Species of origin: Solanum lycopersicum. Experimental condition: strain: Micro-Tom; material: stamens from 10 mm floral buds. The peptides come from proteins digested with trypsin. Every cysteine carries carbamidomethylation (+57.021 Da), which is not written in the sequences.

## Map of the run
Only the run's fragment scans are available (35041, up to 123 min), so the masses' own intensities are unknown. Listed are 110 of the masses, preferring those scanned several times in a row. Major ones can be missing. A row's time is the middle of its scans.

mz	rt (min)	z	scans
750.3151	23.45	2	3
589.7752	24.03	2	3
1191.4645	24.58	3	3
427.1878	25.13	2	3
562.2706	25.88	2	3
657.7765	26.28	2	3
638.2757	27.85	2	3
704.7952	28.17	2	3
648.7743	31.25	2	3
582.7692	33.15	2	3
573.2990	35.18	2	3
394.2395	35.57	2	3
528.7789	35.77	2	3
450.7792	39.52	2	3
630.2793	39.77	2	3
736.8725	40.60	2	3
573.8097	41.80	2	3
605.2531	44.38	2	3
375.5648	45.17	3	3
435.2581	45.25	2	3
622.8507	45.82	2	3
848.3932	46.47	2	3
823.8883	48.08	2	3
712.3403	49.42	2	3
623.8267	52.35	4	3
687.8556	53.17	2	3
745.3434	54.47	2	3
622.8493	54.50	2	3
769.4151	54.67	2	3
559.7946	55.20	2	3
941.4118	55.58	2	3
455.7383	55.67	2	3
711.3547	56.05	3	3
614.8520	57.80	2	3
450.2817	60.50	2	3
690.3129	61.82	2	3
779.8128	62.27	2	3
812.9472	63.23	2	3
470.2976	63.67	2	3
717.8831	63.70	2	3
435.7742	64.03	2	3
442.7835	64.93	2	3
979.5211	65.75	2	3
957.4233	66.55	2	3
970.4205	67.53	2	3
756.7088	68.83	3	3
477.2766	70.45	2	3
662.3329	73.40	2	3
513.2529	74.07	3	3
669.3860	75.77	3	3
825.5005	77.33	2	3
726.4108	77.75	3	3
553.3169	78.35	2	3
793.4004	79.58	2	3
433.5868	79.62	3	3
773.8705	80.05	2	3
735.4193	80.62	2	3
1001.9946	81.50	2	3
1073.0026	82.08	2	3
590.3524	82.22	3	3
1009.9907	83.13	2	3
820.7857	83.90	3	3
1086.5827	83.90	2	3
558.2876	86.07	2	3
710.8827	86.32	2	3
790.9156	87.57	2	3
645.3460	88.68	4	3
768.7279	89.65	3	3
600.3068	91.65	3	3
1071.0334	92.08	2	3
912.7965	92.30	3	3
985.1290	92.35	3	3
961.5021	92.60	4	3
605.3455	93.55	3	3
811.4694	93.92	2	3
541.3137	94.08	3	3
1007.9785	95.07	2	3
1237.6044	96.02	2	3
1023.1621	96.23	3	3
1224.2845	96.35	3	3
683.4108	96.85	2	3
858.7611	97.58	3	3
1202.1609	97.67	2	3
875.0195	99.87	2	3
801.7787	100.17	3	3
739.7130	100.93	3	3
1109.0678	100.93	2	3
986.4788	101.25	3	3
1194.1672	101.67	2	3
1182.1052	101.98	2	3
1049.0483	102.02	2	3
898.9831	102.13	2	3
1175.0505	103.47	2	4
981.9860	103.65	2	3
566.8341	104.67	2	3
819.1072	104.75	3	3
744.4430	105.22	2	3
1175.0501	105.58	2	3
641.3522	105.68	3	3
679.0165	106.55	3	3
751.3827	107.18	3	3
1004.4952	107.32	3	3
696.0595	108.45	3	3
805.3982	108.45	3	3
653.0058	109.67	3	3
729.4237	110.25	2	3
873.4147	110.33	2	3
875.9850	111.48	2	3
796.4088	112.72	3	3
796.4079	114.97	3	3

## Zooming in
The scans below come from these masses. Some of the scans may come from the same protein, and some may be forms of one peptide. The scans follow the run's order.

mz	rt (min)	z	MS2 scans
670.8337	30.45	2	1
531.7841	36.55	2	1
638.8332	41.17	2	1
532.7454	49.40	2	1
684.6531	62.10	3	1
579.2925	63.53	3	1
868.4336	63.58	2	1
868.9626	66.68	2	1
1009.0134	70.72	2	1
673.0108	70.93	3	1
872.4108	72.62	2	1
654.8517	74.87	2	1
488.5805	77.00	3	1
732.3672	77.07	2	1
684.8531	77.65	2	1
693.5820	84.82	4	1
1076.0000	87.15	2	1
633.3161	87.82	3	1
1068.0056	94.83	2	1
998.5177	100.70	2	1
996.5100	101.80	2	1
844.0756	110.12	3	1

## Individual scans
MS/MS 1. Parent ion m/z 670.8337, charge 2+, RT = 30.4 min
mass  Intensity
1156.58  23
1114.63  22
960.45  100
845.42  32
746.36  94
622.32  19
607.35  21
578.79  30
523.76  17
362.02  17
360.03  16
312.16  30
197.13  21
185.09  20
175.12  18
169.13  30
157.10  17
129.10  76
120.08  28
Fragment assignments: 157.10: a2, 169.13: int. PV-CO, 175.12: y1, 185.09: b2, 197.13: int. PV, 312.16: int. PVD, 578.79: y11^2, 746.36: y7, 845.42: y8, 960.45: y9, 1156.58: y11
Ranking:
- PSPVDVSQNGNAR [90%]
From: Alkaline/neutral invertase (fruc, A5H9U4)

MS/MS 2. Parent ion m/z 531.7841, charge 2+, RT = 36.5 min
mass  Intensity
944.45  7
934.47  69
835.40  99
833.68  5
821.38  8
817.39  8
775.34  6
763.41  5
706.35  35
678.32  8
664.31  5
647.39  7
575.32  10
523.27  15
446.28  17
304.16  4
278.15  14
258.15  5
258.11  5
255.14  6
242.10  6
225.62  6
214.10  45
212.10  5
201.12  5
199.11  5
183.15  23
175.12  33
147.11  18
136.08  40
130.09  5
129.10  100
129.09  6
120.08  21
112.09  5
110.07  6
Fragment assignments: 112.09: immonium R-NH3, 175.12: y1, 446.28: y4, 523.27: prec-NH3^2, 575.32: y5, 706.35: y6, 817.39: y7-H2O, 835.40: y7, 934.47: y8
Ranking:
- KVEMELGTR [99%]
From: Succinate dehydrogenase subunit 5, mitochondrial (A0A3Q7GAH8)

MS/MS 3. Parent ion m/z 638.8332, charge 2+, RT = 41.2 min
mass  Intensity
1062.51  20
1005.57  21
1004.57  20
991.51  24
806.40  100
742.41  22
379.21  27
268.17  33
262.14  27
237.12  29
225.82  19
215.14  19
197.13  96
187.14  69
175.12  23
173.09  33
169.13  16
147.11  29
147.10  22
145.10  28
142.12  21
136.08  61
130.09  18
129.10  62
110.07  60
Fragment assignments: 129.10: y1-H2O, 130.09: y1-NH3, 145.10: int. TA-CO, 147.11: y1, 173.09: int. TA, 187.14: a2, 197.13: b2-H2O, 215.14: b2, 262.14: y2, 268.17: b3-H2O, 742.41: y7-CH4SO, 806.40: y7, 991.51: y9, 1062.51: y10
Ranking:
- LTAGQGLM(+15.99)QVDK [90%]
From: Peptidase S8/S53 domain-containing protein (A0A3Q7FHC0)

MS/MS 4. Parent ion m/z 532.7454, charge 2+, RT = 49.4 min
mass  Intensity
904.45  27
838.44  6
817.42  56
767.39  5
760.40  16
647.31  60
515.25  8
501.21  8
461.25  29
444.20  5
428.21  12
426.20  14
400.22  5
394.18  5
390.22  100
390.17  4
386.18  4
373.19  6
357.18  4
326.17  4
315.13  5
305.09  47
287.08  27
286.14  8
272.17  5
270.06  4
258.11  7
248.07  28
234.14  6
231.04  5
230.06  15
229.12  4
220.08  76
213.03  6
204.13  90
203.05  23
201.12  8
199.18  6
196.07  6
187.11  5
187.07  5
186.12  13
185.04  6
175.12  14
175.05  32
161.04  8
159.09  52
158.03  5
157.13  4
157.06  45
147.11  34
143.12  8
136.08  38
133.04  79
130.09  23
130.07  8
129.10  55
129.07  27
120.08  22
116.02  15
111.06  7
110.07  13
Fragment assignments: 129.10: y1-H2O, 130.09: y1-NH3, 133.04: a1, 147.11: y1, 159.09: immonium W, 186.12: y2-H2O, 187.07: int. DA, 187.11: y2-NH3, 201.12: int. LD-CO, 204.13: y2, 220.08: a2, 229.12: int. LD, 230.06: b2-H2O, 248.07: b2, 258.11: int. DAA, 286.14: int. GLD, 287.08: b3-H2O, 305.09: b3, 357.18: int. GLDA, 373.19: y3-NH3, 386.18: int. AAWG, 390.22: y3, 461.25: y4, 647.31: y6, 760.40: y7, 817.42: y8, 904.45: y9
Ranking:
- CSGLDAAWGK [99%]
From: Succinate dehydrogenase subunit 5, mitochondrial (A0A3Q7GAH8)

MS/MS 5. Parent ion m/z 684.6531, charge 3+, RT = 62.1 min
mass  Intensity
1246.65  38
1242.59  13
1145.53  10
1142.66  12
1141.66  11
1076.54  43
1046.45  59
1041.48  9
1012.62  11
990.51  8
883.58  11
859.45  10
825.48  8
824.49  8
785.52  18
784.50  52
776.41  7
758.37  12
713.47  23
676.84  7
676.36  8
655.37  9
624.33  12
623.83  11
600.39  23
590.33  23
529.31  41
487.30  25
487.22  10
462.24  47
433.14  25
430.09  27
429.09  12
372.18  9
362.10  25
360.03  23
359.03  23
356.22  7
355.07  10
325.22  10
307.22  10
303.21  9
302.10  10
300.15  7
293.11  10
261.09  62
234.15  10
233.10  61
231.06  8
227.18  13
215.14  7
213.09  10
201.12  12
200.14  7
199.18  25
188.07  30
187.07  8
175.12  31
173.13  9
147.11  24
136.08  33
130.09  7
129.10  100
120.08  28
Fragment assignments: 129.10: y1-H2O, 130.09: y1-NH3, 147.11: y1, 233.10: a2, 234.15: y2, 261.09: b2, 300.15: int. DAI, 302.10: int. DDA, 325.22: int. VKP, 362.10: int. MDD, 433.14: int. MDDA, 462.24: y4, 590.33: y5, 623.83: y12^2, 624.33: y12^2 isotope, 1076.54: y10, 1246.65: y12
Ranking:
- MEMDDAIGLSGENVKPMSK [90%]
From: a variant or close relative of Succinate dehydrogenase subunit 5, mitochondrial (A0A3Q7GAH8)
Apparently also in the isolation window: ILEEVAIIPSKR, 2+, precursor 684.42. Ions: 175.12: y1, 227.18: b2, 303.21: y2, 356.22: b3, 487.30: y4, 600.39: y5, 655.37: b6, 713.47: y6, 784.50: y7, 883.58: y8, 1012.62: y9, 1141.66: y10

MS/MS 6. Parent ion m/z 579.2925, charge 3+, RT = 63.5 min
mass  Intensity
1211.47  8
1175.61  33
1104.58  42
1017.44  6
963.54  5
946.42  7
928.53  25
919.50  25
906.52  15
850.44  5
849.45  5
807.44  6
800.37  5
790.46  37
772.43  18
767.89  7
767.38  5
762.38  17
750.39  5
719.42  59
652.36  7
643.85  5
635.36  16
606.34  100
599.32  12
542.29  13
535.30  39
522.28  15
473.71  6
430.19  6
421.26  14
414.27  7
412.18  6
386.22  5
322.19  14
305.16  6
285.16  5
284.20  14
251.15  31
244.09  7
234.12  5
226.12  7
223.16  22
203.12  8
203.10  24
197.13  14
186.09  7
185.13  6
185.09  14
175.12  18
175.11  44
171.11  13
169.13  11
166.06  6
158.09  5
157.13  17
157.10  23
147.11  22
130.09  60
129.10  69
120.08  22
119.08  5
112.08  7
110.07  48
Fragment assignments: 120.08: immonium F, 157.13: int. AL-CO, 158.09: y1-NH3, 175.11: a2, 175.12: y1, 185.09: b2-H2O, 185.13: int. AL, 186.09: int. GQ, 203.10: b2, 285.16: int. ANV, 305.16: y2-NH3, 322.19: y2, 421.26: y3, 430.19: int. DDKA, 473.71: b9^2, 535.30: y4, 606.34: y5, 643.85: y12-NH3^2, 652.36: y12^2, 719.42: y6, 767.38: y14^2, 790.46: y7, 919.50: y8, 946.42: b9, 1017.44: b10, 1104.58: y10, 1175.61: y11
Ranking:
- TTDDKAGQEALANVFR [99%]
From: Succinate dehydrogenase subunit 5, mitochondrial (A0A3Q7GAH8)
Apparently also in the isolation window: GILLYGPPGSGK, 2+, precursor 579.83. Ions: 147.11: y1, 171.11: b2, 284.20: b3, 542.29: y6, 599.32: y7, 762.38: y8

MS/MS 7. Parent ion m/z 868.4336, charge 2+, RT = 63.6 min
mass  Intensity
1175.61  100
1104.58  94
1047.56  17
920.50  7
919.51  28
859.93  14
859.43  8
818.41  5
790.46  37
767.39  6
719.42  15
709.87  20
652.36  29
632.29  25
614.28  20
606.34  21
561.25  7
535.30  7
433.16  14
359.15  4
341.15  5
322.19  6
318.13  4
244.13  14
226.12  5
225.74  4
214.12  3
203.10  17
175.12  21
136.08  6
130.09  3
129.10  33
Same neutral mass as scan 6, at another charge and at about the same time. Shared peaks include scan 6's y5, y6, y7, y8, y10, y11, y12^2 and y14^2.
Fragment assignments: 175.12: y1, 203.10: b2, 244.13: int. DK, 318.13: b3, 322.19: y2, 433.16: b4, 535.30: y4, 561.25: b5, 606.34: y5, 614.28: b6-H2O, 632.29: b6, 652.36: y12^2, 709.87: y13^2, 719.42: y6, 767.39: y14^2, 790.46: y7, 859.43: prec-H2O^2, 859.93: prec-NH3^2, 919.51: y8, 1047.56: y9, 1104.58: y10, 1175.61: y11
Ranking:
- TTDDKAGQEALANVFR [99%]
From: Succinate dehydrogenase subunit 5, mitochondrial (A0A3Q7GAH8)

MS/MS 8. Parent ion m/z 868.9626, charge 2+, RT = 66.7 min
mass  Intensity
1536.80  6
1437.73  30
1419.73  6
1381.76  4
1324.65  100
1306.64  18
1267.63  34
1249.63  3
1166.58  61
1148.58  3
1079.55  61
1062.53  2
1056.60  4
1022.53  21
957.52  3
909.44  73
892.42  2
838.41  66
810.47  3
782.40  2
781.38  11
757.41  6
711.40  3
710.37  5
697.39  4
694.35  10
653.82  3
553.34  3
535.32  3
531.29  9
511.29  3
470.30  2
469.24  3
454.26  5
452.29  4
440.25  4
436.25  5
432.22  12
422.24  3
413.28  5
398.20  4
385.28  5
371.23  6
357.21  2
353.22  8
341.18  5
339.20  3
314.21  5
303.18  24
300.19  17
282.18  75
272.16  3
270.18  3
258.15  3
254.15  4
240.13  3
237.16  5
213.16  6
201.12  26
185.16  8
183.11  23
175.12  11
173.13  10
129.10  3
Fragment assignments: 173.13: a2, 175.12: y1, 183.11: b2-H2O, 185.16: int. VL-CO, 201.12: b2, 213.16: int. VL, 240.13: int. SGL-H2O, 254.15: int. LGT-H2O, 258.15: int. SGL, 270.18: int. VLG, 272.16: int. LGT, 282.18: b3-H2O, 300.19: b3, 303.18: y2, 314.21: int. TVL, 371.23: int. TVLG, 385.28: a4, 413.28: b4, 432.22: y3, 452.29: b5-H2O, 470.30: b5, 531.29: y4, 553.34: b6-H2O, 653.82: y13-H2O^2, 694.35: y5, 697.39: b8-H2O, 710.37: y14-H2O^2, 781.38: y6, 810.47: b9-H2O, 838.41: y7, 892.42: y8-NH3, 909.44: y8, 1022.53: y9, 1062.53: y10-NH3, 1079.55: y10, 1148.58: y11-H2O, 1166.58: y11, 1249.63: y12-H2O, 1267.63: y12, 1306.64: y13-H2O, 1324.65: y13, 1419.73: y14-H2O, 1437.73: y14, 1536.80: y15
Ranking:
- VTVLGTSGLAGSYVEQR [99%]
From: Succinate dehydrogenase subunit 5, mitochondrial (A0A3Q7GAH8)

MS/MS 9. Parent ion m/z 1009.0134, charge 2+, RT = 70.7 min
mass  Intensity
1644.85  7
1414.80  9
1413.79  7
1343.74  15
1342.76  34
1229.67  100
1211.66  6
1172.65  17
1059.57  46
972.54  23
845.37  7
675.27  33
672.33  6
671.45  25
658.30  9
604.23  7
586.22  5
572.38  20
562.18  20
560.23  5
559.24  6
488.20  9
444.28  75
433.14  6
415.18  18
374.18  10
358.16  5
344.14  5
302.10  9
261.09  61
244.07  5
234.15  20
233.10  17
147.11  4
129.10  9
Fragment assignments: 129.10: y1-H2O, 147.11: y1, 233.10: a2, 234.15: y2, 261.09: b2, 302.10: int. DDA, 344.14: int. IDD, 358.16: int. EID, 374.18: b3, 415.18: int. IDDA, 444.28: y4, 572.38: y5, 586.22: b5-H2O, 604.23: b5, 671.45: y6, 675.27: b6, 845.37: b8, 972.54: y9, 1059.57: y10, 1172.65: y11, 1211.66: y12-H2O, 1229.67: y12, 1342.76: y13, 1413.79: y14, 1414.80: y14 isotope
Ranking:
- MEIDDAIGLSGEDVKPLSK [99%]
From: Succinate dehydrogenase subunit 5, mitochondrial (A0A3Q7GAH8)

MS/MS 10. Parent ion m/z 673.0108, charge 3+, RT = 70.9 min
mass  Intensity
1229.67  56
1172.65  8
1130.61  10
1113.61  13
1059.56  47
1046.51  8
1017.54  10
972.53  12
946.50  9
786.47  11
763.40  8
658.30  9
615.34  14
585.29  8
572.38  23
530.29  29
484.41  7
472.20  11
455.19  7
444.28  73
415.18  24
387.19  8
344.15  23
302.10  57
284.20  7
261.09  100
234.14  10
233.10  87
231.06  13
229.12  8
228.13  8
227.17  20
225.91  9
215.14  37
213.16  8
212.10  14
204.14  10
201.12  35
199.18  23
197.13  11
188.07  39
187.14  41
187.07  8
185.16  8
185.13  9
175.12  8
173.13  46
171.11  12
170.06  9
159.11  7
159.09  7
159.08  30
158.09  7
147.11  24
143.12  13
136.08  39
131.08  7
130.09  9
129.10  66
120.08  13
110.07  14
The same neutral mass as scan 9, in a different charge state and at about the same time. Recurring here: scan 9's y1, y2, y4, y5, y9, y10, y11 and y12.
Fragment assignments: 129.10: y1-H2O, 130.09: y1-NH3, 147.11: y1, 233.10: a2, 234.14: y2, 261.09: b2, 284.20: int. IGL, 302.10: int. DDA, 344.15: int. IDD, 387.19: int. LSGE, 415.18: int. IDDA, 444.28: y4, 530.29: y10^2, 572.38: y5, 615.34: y12^2, 786.47: y7, 972.53: y9, 1059.56: y10, 1172.65: y11, 1229.67: y12
Ranking:
- MEIDDAIGLSGEDVKPLSK [99%]
From: Succinate dehydrogenase subunit 5, mitochondrial (A0A3Q7GAH8)

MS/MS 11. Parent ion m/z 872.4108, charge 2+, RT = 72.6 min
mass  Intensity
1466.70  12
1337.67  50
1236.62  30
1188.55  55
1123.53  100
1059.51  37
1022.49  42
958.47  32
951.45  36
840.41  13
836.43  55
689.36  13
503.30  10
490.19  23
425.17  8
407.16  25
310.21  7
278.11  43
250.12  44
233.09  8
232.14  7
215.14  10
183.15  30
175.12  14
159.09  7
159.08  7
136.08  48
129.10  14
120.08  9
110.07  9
Fragment assignments: 120.08: immonium F, 136.08: immonium Y, 159.08: int. SA, 175.12: y1, 215.14: int. TI, 232.14: y2, 250.12: a2, 278.11: b2, 407.16: b3, 490.19: b4-H2O, 503.30: y5, 689.36: y7, 836.43: y8, 951.45: y9, 1022.49: y10, 1123.53: y11, 1236.62: y12, 1337.67: y13, 1466.70: y14
Ranking:
- NYETITADFGESAIGR [99%]
From: Alkaline/neutral invertase (fruc, A5H9U4)

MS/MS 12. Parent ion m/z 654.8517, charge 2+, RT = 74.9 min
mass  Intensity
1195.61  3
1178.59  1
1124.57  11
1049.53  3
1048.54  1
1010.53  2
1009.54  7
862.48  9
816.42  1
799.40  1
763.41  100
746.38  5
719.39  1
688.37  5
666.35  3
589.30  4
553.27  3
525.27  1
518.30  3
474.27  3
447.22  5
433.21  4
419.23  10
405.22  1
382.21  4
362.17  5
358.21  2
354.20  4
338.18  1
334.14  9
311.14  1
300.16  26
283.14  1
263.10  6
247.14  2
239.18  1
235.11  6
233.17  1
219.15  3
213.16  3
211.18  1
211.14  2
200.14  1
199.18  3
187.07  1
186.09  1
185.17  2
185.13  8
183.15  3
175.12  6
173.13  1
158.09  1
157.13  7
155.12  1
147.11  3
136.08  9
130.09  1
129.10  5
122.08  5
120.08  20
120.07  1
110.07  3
Fragment assignments: 120.08: immonium F, 136.08: immonium Y, 157.13: a2, 158.09: y1-NH3, 175.12: y1, 183.15: int. PL-CO, 185.13: b2, 187.07: int. AD, 211.14: int. PL, 219.15: int. FV-CO, 235.11: int. DF-CO, 247.14: int. FV, 263.10: int. DF, 300.16: b3, 334.14: int. ADF, 338.18: y2, 362.17: int. DFV, 382.21: y6^2, 419.23: a4, 433.21: int. ADFV, 447.22: b4, 553.27: y4, 589.30: int. PLTNY, 666.35: y5, 746.38: y6-NH3, 763.41: y6, 862.48: y7, 1009.54: y8, 1124.57: y9, 1178.59: y10-NH3, 1195.61: y10
Ranking:
- LADFVPLTNYR [99%]
From: Peptidase S8/S53 domain-containing protein (A0A3Q7FHC0)

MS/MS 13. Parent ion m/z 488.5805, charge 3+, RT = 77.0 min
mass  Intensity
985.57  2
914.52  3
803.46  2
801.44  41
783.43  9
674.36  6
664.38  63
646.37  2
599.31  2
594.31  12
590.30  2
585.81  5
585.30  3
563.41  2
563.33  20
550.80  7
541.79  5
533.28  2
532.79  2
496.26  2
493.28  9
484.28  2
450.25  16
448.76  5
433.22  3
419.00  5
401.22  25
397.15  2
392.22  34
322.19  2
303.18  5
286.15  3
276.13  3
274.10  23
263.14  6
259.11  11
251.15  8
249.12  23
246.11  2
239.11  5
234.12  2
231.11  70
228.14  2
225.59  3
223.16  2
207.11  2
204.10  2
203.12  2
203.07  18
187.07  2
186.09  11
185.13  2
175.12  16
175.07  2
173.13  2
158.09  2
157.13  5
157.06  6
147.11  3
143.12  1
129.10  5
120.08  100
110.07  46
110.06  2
Fragment assignments: 110.07: immonium H, 120.08: immonium F, 157.13: int. AL-CO, 158.09: y1-NH3, 175.07: int. SD-CO, 175.12: y1, 185.13: int. AL, 187.07: int. DA, 203.07: int. SD, 223.16: int. LH-CO, 239.11: int. HT, 249.12: a2, 251.15: int. LH, 259.11: b2-H2O, 274.10: int. SDA, 276.13: int. FQ, 286.15: y2-NH3, 303.18: y2, 322.19: int. ALH, 392.22: y6-H2O^2, 401.22: y6^2, 433.22: y3-NH3, 448.76: y7-H2O^2, 450.25: y3, 484.28: y8-H2O^2, 493.28: y8^2, 541.79: y9-H2O^2, 550.80: y9^2, 563.33: y4, 594.31: y10^2, 646.37: y5-H2O, 664.38: y5, 783.43: y6-H2O, 801.44: y6, 914.52: y7, 985.57: y8
Ranking:
- EFSDALHTIFQR [99%]
From: Succinate dehydrogenase subunit 5, mitochondrial (A0A3Q7GAH8)

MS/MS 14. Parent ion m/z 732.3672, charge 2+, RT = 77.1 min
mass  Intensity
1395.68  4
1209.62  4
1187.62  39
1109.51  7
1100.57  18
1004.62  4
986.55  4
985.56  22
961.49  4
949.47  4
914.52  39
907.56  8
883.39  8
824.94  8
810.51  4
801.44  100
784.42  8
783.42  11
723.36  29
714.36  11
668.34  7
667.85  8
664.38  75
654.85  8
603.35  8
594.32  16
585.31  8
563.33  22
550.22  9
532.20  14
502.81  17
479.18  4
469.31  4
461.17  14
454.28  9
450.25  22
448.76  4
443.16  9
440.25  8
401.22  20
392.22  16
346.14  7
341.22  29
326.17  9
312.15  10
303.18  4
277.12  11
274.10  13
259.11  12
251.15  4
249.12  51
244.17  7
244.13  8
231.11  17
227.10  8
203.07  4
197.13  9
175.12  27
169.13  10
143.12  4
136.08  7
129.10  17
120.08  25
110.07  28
Same neutral mass as scan 13, in a different charge state and at about the same time. The peaks in common include that scan's y3, y4, y5, y6, y6^2, y7, y8 and y10^2.
Fragment assignments: 110.07: immonium H, 120.08: immonium F, 175.12: y1, 203.07: int. SD, 249.12: a2, 251.15: int. LH, 259.11: b2-H2O, 274.10: int. SDA, 277.12: b2, 303.18: y2, 346.14: b3-H2O, 392.22: y6-H2O^2, 401.22: y6^2, 448.76: y7-H2O^2, 450.25: y3, 461.17: b4-H2O, 479.18: b4, 532.20: b5-H2O, 550.22: b5, 563.33: y4, 585.31: y10-H2O^2, 594.32: y10^2, 664.38: y5, 667.85: y11^2, 723.36: prec-H2O^2, 783.42: y6-H2O, 784.42: y6-NH3, 801.44: y6, 883.39: b8-H2O, 914.52: y7, 985.56: y8, 1100.57: y9, 1187.62: y10
Ranking:
- EFSDALHTIFQR [99%]
From: Succinate dehydrogenase subunit 5, mitochondrial (A0A3Q7GAH8)

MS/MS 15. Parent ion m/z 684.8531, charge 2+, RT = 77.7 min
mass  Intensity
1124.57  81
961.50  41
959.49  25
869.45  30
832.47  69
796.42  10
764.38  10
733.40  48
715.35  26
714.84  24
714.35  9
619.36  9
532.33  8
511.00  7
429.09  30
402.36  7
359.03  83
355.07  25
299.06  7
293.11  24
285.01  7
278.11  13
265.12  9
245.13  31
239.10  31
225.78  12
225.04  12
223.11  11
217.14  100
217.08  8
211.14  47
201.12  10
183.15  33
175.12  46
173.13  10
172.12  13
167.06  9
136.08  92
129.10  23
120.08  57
Fragment assignments: 120.08: immonium F, 136.08: immonium Y, 175.12: y1, 183.15: int. PL-CO, 211.14: int. PL, 217.14: a2, 245.13: b2, 265.12: int. YE-CO, 293.11: int. YE, 532.33: y4, 619.36: y5, 733.40: y6, 832.47: y7, 961.50: y8, 1124.57: y9
Ranking:
- MIYEVNSPLFR [99%]
From: Wound-induced basic protein (LOC101258164, A0A3Q7GYD2)

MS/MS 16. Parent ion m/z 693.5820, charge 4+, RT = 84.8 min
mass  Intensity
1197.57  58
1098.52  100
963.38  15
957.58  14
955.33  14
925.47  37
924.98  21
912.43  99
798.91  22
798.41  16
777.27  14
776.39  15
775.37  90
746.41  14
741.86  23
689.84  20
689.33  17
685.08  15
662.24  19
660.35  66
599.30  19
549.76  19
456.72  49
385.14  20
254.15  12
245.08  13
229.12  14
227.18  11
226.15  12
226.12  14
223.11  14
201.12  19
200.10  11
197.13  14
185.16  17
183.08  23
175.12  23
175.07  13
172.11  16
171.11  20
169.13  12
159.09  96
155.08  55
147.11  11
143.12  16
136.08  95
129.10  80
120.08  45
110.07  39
Fragment assignments: 110.07: immonium H, 136.08: immonium Y, 143.12: int. AV-CO, 155.08: int. GP, 159.09: immonium W, 169.13: int. PV-CO, 171.11: int. AV, 172.11: a2, 175.12: y1, 183.08: b2-NH3, 197.13: int. PV, 200.10: b2, 201.12: int. ID-CO, 229.12: int. ID, 254.15: int. GPV, 385.14: b4-NH3, 456.72: y7^2, 549.76: y8^2, 599.30: y9^2, 660.35: y5, 662.24: b6-H2O, 689.33: prec-NH3^4, 741.86: y12^2, 775.37: y6, 777.27: b7-H2O, 798.41: y13^2, 798.91: y13^2 isotope, 912.43: y7, 924.98: y16^2, 963.38: b9-NH3, 1098.52: y8, 1197.57: y9
Ranking:
- QADSYDDKGPVIDAVVWHDGELWR [90%]
From: Peptidase S8/S53 domain-containing protein (A0A3Q7FHC0)

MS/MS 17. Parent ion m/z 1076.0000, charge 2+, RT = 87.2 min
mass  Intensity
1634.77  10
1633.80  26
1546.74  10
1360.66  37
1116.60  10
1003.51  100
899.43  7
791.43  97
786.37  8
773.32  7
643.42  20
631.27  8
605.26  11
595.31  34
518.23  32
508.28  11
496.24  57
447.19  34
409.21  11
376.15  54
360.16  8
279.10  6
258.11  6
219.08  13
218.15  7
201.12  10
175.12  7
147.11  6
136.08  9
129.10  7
Fragment assignments: 129.10: y1-H2O, 136.08: immonium Y, 147.11: y1, 201.12: a2, 218.15: y2, 219.08: int. M(+15.99)A, 279.10: int. YD, 376.15: b3, 409.21: int. PDPV, 447.19: b4, 496.24: y4, 518.23: b5, 595.31: y5, 605.26: b6, 773.32: b7-H2O, 791.43: y7, 1003.51: y9, 1116.60: y10, 1360.66: y12, 1546.74: y13, 1633.80: y14
Ranking:
- DLM(+15.99)AASWDELPDPVVYDAK [99%]
From: Succinate dehydrogenase subunit 5, mitochondrial (A0A3Q7GAH8)

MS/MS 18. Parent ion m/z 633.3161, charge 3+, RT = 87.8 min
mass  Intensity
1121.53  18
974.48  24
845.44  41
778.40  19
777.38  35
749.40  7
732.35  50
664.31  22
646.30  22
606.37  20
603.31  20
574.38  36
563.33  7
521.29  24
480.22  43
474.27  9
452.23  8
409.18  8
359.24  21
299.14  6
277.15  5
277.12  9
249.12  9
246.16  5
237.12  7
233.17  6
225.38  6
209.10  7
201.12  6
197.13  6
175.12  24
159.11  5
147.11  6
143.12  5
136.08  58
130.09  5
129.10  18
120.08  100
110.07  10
Fragment assignments: 110.07: immonium H, 120.08: immonium F, 175.12: y1, 201.12: int. SL, 209.10: b2, 246.16: y2, 249.12: int. FE-CO, 277.12: int. FE, 359.24: y3, 409.18: b4, 452.23: a5, 474.27: y4, 480.22: b5, 603.31: y5, 646.30: b7-H2O, 664.31: b7, 732.35: y6, 777.38: b8, 845.44: y7, 974.48: y8, 1121.53: y9
Ranking:
- HAEAAPSLFEIEEDLAR [99%]
From: Alkaline/neutral invertase (fruc, A5H9U4)

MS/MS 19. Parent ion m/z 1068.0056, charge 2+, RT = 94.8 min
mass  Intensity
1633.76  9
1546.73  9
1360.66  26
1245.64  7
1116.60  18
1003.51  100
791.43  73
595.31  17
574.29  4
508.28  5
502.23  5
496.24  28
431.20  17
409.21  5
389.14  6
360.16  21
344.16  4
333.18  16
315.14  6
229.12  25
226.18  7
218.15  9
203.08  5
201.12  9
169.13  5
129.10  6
Relative to scan 17, this peptide measures about 15.99 Da lighter. Shared peaks include scan 17's y4, y5, y7, y9, y10, y12, y13 and y14. Shifted by that mass: that scan's b3 to 360.16, b4 to 431.20, b5 to 502.23.
Fragment assignments: 129.10: y1-H2O, 201.12: a2, 203.08: int. MA, 218.15: y2, 229.12: b2, 333.18: y3, 360.16: b3, 389.14: int. SWD, 409.21: int. PDPV, 431.20: b4, 496.24: y4, 502.23: b5, 508.28: int. PDPVV, 574.29: int. PVVYD, 595.31: y5, 791.43: y7, 1003.51: y9, 1116.60: y10, 1245.64: y11, 1360.66: y12, 1546.73: y13, 1633.76: y14
Ranking:
- DLMAASWDELPDPVVYDAK [99%]
From: Succinate dehydrogenase subunit 5, mitochondrial (A0A3Q7GAH8)

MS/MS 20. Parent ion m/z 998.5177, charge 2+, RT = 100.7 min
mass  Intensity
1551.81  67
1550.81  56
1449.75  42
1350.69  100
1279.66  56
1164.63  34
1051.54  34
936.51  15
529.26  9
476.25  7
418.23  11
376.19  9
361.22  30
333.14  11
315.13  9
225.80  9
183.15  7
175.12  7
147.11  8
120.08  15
Fragment assignments: 120.08: immonium F, 175.12: y1, 315.13: b4-H2O, 333.14: b4, 361.22: y3, 376.19: int. IDF, 476.25: y4, 529.26: b6-H2O, 936.51: y8, 1051.54: y9, 1164.63: y10, 1279.66: y11, 1350.69: y12, 1449.75: y13, 1550.81: y14, 1551.81: y14 isotope
Ranking:
- SSTGITVADIDFSLIDSVR [99%]
From: CN hydrolase domain-containing protein (LOC101252881, A0A3Q7GMP4)

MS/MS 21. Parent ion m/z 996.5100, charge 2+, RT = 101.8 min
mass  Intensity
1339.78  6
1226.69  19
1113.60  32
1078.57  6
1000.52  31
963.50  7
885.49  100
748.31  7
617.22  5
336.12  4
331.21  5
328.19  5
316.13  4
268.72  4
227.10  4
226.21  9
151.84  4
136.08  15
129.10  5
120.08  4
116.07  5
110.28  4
Fragment assignments: 136.08: immonium Y, 331.21: y3, 336.12: int. YGD, 748.31: b7-H2O, 885.49: y8, 1000.52: y9, 1113.60: y10, 1226.69: y11, 1339.78: y12
Ranking:
- ESYGDTLIIDPWGTIVGR [90%]
From: CN hydrolase domain-containing protein (LOC101252881, A0A3Q7GMP4)

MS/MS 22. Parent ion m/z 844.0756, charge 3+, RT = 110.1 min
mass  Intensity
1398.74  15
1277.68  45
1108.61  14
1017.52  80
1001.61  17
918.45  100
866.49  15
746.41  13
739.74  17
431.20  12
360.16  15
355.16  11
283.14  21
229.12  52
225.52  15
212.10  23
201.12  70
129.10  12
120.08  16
Fragment assignments: 129.10: y1-H2O, 201.12: a2, 212.10: int. PN, 229.12: b2, 283.14: int. PNA, 360.16: b3, 431.20: b4, 746.41: y7, 918.45: y9, 1017.52: y10, 1398.74: y14
Ranking:
- DLMAASWDELPNAVVGDAENALTK [90%]
From: a variant or close relative of Succinate dehydrogenase subunit 5, mitochondrial (A0A3Q7GAH8)

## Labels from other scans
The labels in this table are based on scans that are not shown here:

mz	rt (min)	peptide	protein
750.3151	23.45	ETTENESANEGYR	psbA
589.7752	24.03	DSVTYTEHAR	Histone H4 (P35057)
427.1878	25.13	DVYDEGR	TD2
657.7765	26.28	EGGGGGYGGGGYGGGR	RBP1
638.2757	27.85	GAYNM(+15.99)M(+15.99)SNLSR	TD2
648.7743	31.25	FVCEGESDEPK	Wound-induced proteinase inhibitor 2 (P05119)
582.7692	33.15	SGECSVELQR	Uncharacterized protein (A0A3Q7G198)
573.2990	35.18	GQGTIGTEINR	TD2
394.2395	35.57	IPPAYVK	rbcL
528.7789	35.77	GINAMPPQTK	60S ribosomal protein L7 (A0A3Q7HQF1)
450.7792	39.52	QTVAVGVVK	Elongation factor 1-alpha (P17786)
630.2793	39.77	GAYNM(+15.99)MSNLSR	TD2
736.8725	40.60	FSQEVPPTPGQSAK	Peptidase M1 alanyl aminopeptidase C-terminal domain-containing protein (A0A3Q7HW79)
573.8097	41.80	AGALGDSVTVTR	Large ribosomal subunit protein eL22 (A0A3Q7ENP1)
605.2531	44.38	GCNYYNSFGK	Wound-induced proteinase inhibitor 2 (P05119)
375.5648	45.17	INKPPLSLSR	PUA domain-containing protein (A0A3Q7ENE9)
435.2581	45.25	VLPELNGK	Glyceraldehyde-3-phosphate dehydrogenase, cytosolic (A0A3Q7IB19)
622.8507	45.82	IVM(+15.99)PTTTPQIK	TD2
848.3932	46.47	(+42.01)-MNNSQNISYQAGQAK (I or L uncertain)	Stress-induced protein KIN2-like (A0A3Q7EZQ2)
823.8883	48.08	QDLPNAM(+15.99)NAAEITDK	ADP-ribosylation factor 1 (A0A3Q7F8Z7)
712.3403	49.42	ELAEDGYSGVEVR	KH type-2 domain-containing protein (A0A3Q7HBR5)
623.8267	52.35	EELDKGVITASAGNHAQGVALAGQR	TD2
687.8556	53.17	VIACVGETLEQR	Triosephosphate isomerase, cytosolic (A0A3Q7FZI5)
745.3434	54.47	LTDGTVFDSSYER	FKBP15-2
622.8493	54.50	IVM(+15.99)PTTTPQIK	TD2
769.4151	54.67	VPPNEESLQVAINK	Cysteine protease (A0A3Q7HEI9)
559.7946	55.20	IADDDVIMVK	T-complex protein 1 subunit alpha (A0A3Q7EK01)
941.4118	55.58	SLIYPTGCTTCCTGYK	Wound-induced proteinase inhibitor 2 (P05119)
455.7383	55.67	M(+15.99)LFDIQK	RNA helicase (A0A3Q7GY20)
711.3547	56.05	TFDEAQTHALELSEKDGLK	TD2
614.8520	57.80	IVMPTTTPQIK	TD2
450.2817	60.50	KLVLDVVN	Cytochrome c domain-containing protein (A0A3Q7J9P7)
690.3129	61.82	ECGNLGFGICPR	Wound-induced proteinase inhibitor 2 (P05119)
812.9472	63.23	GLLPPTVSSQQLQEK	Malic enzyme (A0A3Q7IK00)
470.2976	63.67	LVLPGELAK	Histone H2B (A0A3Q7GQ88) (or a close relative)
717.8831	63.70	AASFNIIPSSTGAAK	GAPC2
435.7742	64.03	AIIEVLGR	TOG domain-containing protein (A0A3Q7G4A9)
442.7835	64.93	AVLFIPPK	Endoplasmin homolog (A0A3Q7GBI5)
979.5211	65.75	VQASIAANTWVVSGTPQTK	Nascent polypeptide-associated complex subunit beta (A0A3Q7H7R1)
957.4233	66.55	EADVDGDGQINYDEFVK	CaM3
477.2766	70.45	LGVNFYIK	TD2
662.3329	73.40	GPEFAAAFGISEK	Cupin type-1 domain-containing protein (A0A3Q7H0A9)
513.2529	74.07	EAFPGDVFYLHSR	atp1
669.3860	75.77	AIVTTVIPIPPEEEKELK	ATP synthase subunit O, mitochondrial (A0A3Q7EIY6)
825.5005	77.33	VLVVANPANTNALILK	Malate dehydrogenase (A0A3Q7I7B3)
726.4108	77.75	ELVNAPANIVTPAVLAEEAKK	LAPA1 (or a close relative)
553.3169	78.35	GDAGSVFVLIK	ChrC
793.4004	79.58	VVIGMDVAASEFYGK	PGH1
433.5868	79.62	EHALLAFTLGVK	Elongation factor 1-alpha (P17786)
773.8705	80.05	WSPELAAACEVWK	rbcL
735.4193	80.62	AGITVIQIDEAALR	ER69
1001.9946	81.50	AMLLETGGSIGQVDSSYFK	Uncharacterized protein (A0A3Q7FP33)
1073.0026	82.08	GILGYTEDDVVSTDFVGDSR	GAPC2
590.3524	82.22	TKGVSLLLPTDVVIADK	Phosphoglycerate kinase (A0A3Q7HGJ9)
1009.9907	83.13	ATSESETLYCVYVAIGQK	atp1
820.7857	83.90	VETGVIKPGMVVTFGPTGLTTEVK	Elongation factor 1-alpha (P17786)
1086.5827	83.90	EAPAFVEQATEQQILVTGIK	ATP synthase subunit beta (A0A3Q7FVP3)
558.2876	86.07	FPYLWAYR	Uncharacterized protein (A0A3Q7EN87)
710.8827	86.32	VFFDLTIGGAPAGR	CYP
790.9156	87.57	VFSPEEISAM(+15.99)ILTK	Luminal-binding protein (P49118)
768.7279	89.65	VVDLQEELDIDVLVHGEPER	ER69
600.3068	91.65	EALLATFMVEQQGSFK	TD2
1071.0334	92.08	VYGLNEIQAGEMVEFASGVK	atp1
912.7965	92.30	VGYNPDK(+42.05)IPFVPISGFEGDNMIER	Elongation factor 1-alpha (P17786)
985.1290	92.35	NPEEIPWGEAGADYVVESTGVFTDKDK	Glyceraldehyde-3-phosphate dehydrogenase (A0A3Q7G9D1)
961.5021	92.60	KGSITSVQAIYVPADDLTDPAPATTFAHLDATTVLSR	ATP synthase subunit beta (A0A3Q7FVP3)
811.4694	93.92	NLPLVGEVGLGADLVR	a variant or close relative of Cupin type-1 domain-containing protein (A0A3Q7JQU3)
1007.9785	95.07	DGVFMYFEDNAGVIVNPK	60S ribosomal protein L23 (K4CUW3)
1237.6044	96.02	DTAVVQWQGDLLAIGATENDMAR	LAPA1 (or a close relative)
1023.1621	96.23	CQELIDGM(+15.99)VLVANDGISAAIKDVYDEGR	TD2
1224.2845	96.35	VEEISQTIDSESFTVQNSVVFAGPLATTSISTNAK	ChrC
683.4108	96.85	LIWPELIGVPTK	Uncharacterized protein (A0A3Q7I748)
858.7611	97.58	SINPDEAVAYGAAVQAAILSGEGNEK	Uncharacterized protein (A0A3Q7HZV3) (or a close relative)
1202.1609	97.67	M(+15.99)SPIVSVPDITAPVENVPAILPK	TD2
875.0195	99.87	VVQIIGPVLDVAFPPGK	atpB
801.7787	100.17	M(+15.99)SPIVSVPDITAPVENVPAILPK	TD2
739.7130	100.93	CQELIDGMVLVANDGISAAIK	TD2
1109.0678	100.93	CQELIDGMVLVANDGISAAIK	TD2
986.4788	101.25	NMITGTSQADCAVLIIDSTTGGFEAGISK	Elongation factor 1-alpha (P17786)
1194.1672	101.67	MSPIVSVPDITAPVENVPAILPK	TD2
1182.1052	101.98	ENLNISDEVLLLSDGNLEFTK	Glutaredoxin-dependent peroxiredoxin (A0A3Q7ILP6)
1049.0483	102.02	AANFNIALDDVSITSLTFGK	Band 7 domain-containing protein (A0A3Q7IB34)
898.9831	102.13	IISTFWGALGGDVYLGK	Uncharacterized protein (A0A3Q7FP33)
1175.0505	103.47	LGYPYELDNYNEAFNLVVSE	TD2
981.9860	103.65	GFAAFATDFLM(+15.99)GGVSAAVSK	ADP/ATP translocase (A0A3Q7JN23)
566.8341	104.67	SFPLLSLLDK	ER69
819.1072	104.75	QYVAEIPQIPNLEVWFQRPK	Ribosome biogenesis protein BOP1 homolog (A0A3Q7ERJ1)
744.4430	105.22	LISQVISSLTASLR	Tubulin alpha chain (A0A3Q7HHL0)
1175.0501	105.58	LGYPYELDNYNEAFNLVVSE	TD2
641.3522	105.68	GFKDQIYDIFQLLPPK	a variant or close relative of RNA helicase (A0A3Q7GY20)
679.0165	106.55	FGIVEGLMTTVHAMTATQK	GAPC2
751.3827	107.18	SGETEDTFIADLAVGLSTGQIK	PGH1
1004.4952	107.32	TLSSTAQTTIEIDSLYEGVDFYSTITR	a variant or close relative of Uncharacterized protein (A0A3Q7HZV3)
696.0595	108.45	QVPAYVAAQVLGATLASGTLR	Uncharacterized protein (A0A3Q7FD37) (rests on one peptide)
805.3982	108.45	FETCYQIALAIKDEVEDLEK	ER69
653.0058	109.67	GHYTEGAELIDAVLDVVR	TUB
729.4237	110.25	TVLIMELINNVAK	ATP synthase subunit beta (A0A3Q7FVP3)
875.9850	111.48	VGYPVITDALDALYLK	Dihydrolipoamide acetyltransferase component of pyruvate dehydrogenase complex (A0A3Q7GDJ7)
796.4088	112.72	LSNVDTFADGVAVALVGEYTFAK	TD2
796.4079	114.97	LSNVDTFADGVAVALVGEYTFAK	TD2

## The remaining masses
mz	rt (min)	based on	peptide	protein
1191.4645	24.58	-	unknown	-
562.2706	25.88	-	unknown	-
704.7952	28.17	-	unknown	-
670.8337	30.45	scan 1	PSPVDVSQNGNAR	fruc
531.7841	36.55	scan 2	KVEMELGTR	Succinate dehydrogenase subunit 5, mitochondrial (A0A3Q7GAH8)
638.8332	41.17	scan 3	LTAGQGLM(+15.99)QVDK	Peptidase S8/S53 domain-containing protein (A0A3Q7FHC0)
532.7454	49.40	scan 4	CSGLDAAWGK	Succinate dehydrogenase subunit 5, mitochondrial (A0A3Q7GAH8)
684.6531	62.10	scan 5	MEMDDAIGLSGENVKPMSK	a variant or close relative of Succinate dehydrogenase subunit 5, mitochondrial (A0A3Q7GAH8)
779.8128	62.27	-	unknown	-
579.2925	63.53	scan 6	TTDDKAGQEALANVFR	Succinate dehydrogenase subunit 5, mitochondrial (A0A3Q7GAH8)
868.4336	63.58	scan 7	TTDDKAGQEALANVFR	Succinate dehydrogenase subunit 5, mitochondrial (A0A3Q7GAH8)
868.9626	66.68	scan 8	VTVLGTSGLAGSYVEQR	Succinate dehydrogenase subunit 5, mitochondrial (A0A3Q7GAH8)
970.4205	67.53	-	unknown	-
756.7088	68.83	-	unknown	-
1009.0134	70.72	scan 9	MEIDDAIGLSGEDVKPLSK	Succinate dehydrogenase subunit 5, mitochondrial (A0A3Q7GAH8)
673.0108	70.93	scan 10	MEIDDAIGLSGEDVKPLSK	Succinate dehydrogenase subunit 5, mitochondrial (A0A3Q7GAH8)
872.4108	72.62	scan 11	NYETITADFGESAIGR	fruc
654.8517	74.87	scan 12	LADFVPLTNYR	Peptidase S8/S53 domain-containing protein (A0A3Q7FHC0)
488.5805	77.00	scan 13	EFSDALHTIFQR	Succinate dehydrogenase subunit 5, mitochondrial (A0A3Q7GAH8)
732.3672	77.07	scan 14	EFSDALHTIFQR	Succinate dehydrogenase subunit 5, mitochondrial (A0A3Q7GAH8)
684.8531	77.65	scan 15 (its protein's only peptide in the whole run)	MIYEVNSPLFR	Wound-induced basic protein (A0A3Q7GYD2) (rests on one peptide)
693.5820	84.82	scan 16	QADSYDDKGPVIDAVVWHDGELWR	Peptidase S8/S53 domain-containing protein (A0A3Q7FHC0)
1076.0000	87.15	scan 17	DLM(+15.99)AASWDELPDPVVYDAK	Succinate dehydrogenase subunit 5, mitochondrial (A0A3Q7GAH8)
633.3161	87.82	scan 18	HAEAAPSLFEIEEDLAR	fruc
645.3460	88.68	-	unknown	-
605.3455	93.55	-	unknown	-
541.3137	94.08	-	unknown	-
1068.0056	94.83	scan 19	DLMAASWDELPDPVVYDAK	Succinate dehydrogenase subunit 5, mitochondrial (A0A3Q7GAH8)
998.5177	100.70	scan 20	SSTGITVADIDFSLIDSVR	CN hydrolase domain-containing protein (A0A3Q7GMP4)
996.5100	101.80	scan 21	ESYGDTLIIDPWGTIVGR	CN hydrolase domain-containing protein (A0A3Q7GMP4)
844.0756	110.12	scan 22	DLMAASWDELPNAVVGDAENALTK	a variant or close relative of Succinate dehydrogenase subunit 5, mitochondrial (A0A3Q7GAH8)
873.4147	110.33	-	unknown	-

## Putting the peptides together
- Scans 1, 11 and 18: 3 peptides of Alkaline/neutral invertase (fruc, A5H9U4). These scans cover residues 3-32 and 205-220 of its 571 residues.
- Scans 2, 4, 5, 6, 7, 8, 9, 10, 13, 14, 17, 19 and 22: 9 peptides of Succinate dehydrogenase subunit 5, mitochondrial (A0A3Q7GAH8) or of its close relatives.
- Scans 3, 12 and 16: 3 peptides of Peptidase S8/S53 domain-containing protein (A0A3Q7FHC0). These scans cover residues 16-39, 56-66 and 391-402 of its 464 residues.
- Scans 20 and 21: 2 peptides of CN hydrolase domain-containing protein (LOC101252881, A0A3Q7GMP4). These scans cover residues 251-268 and 273-291 of its 310 residues.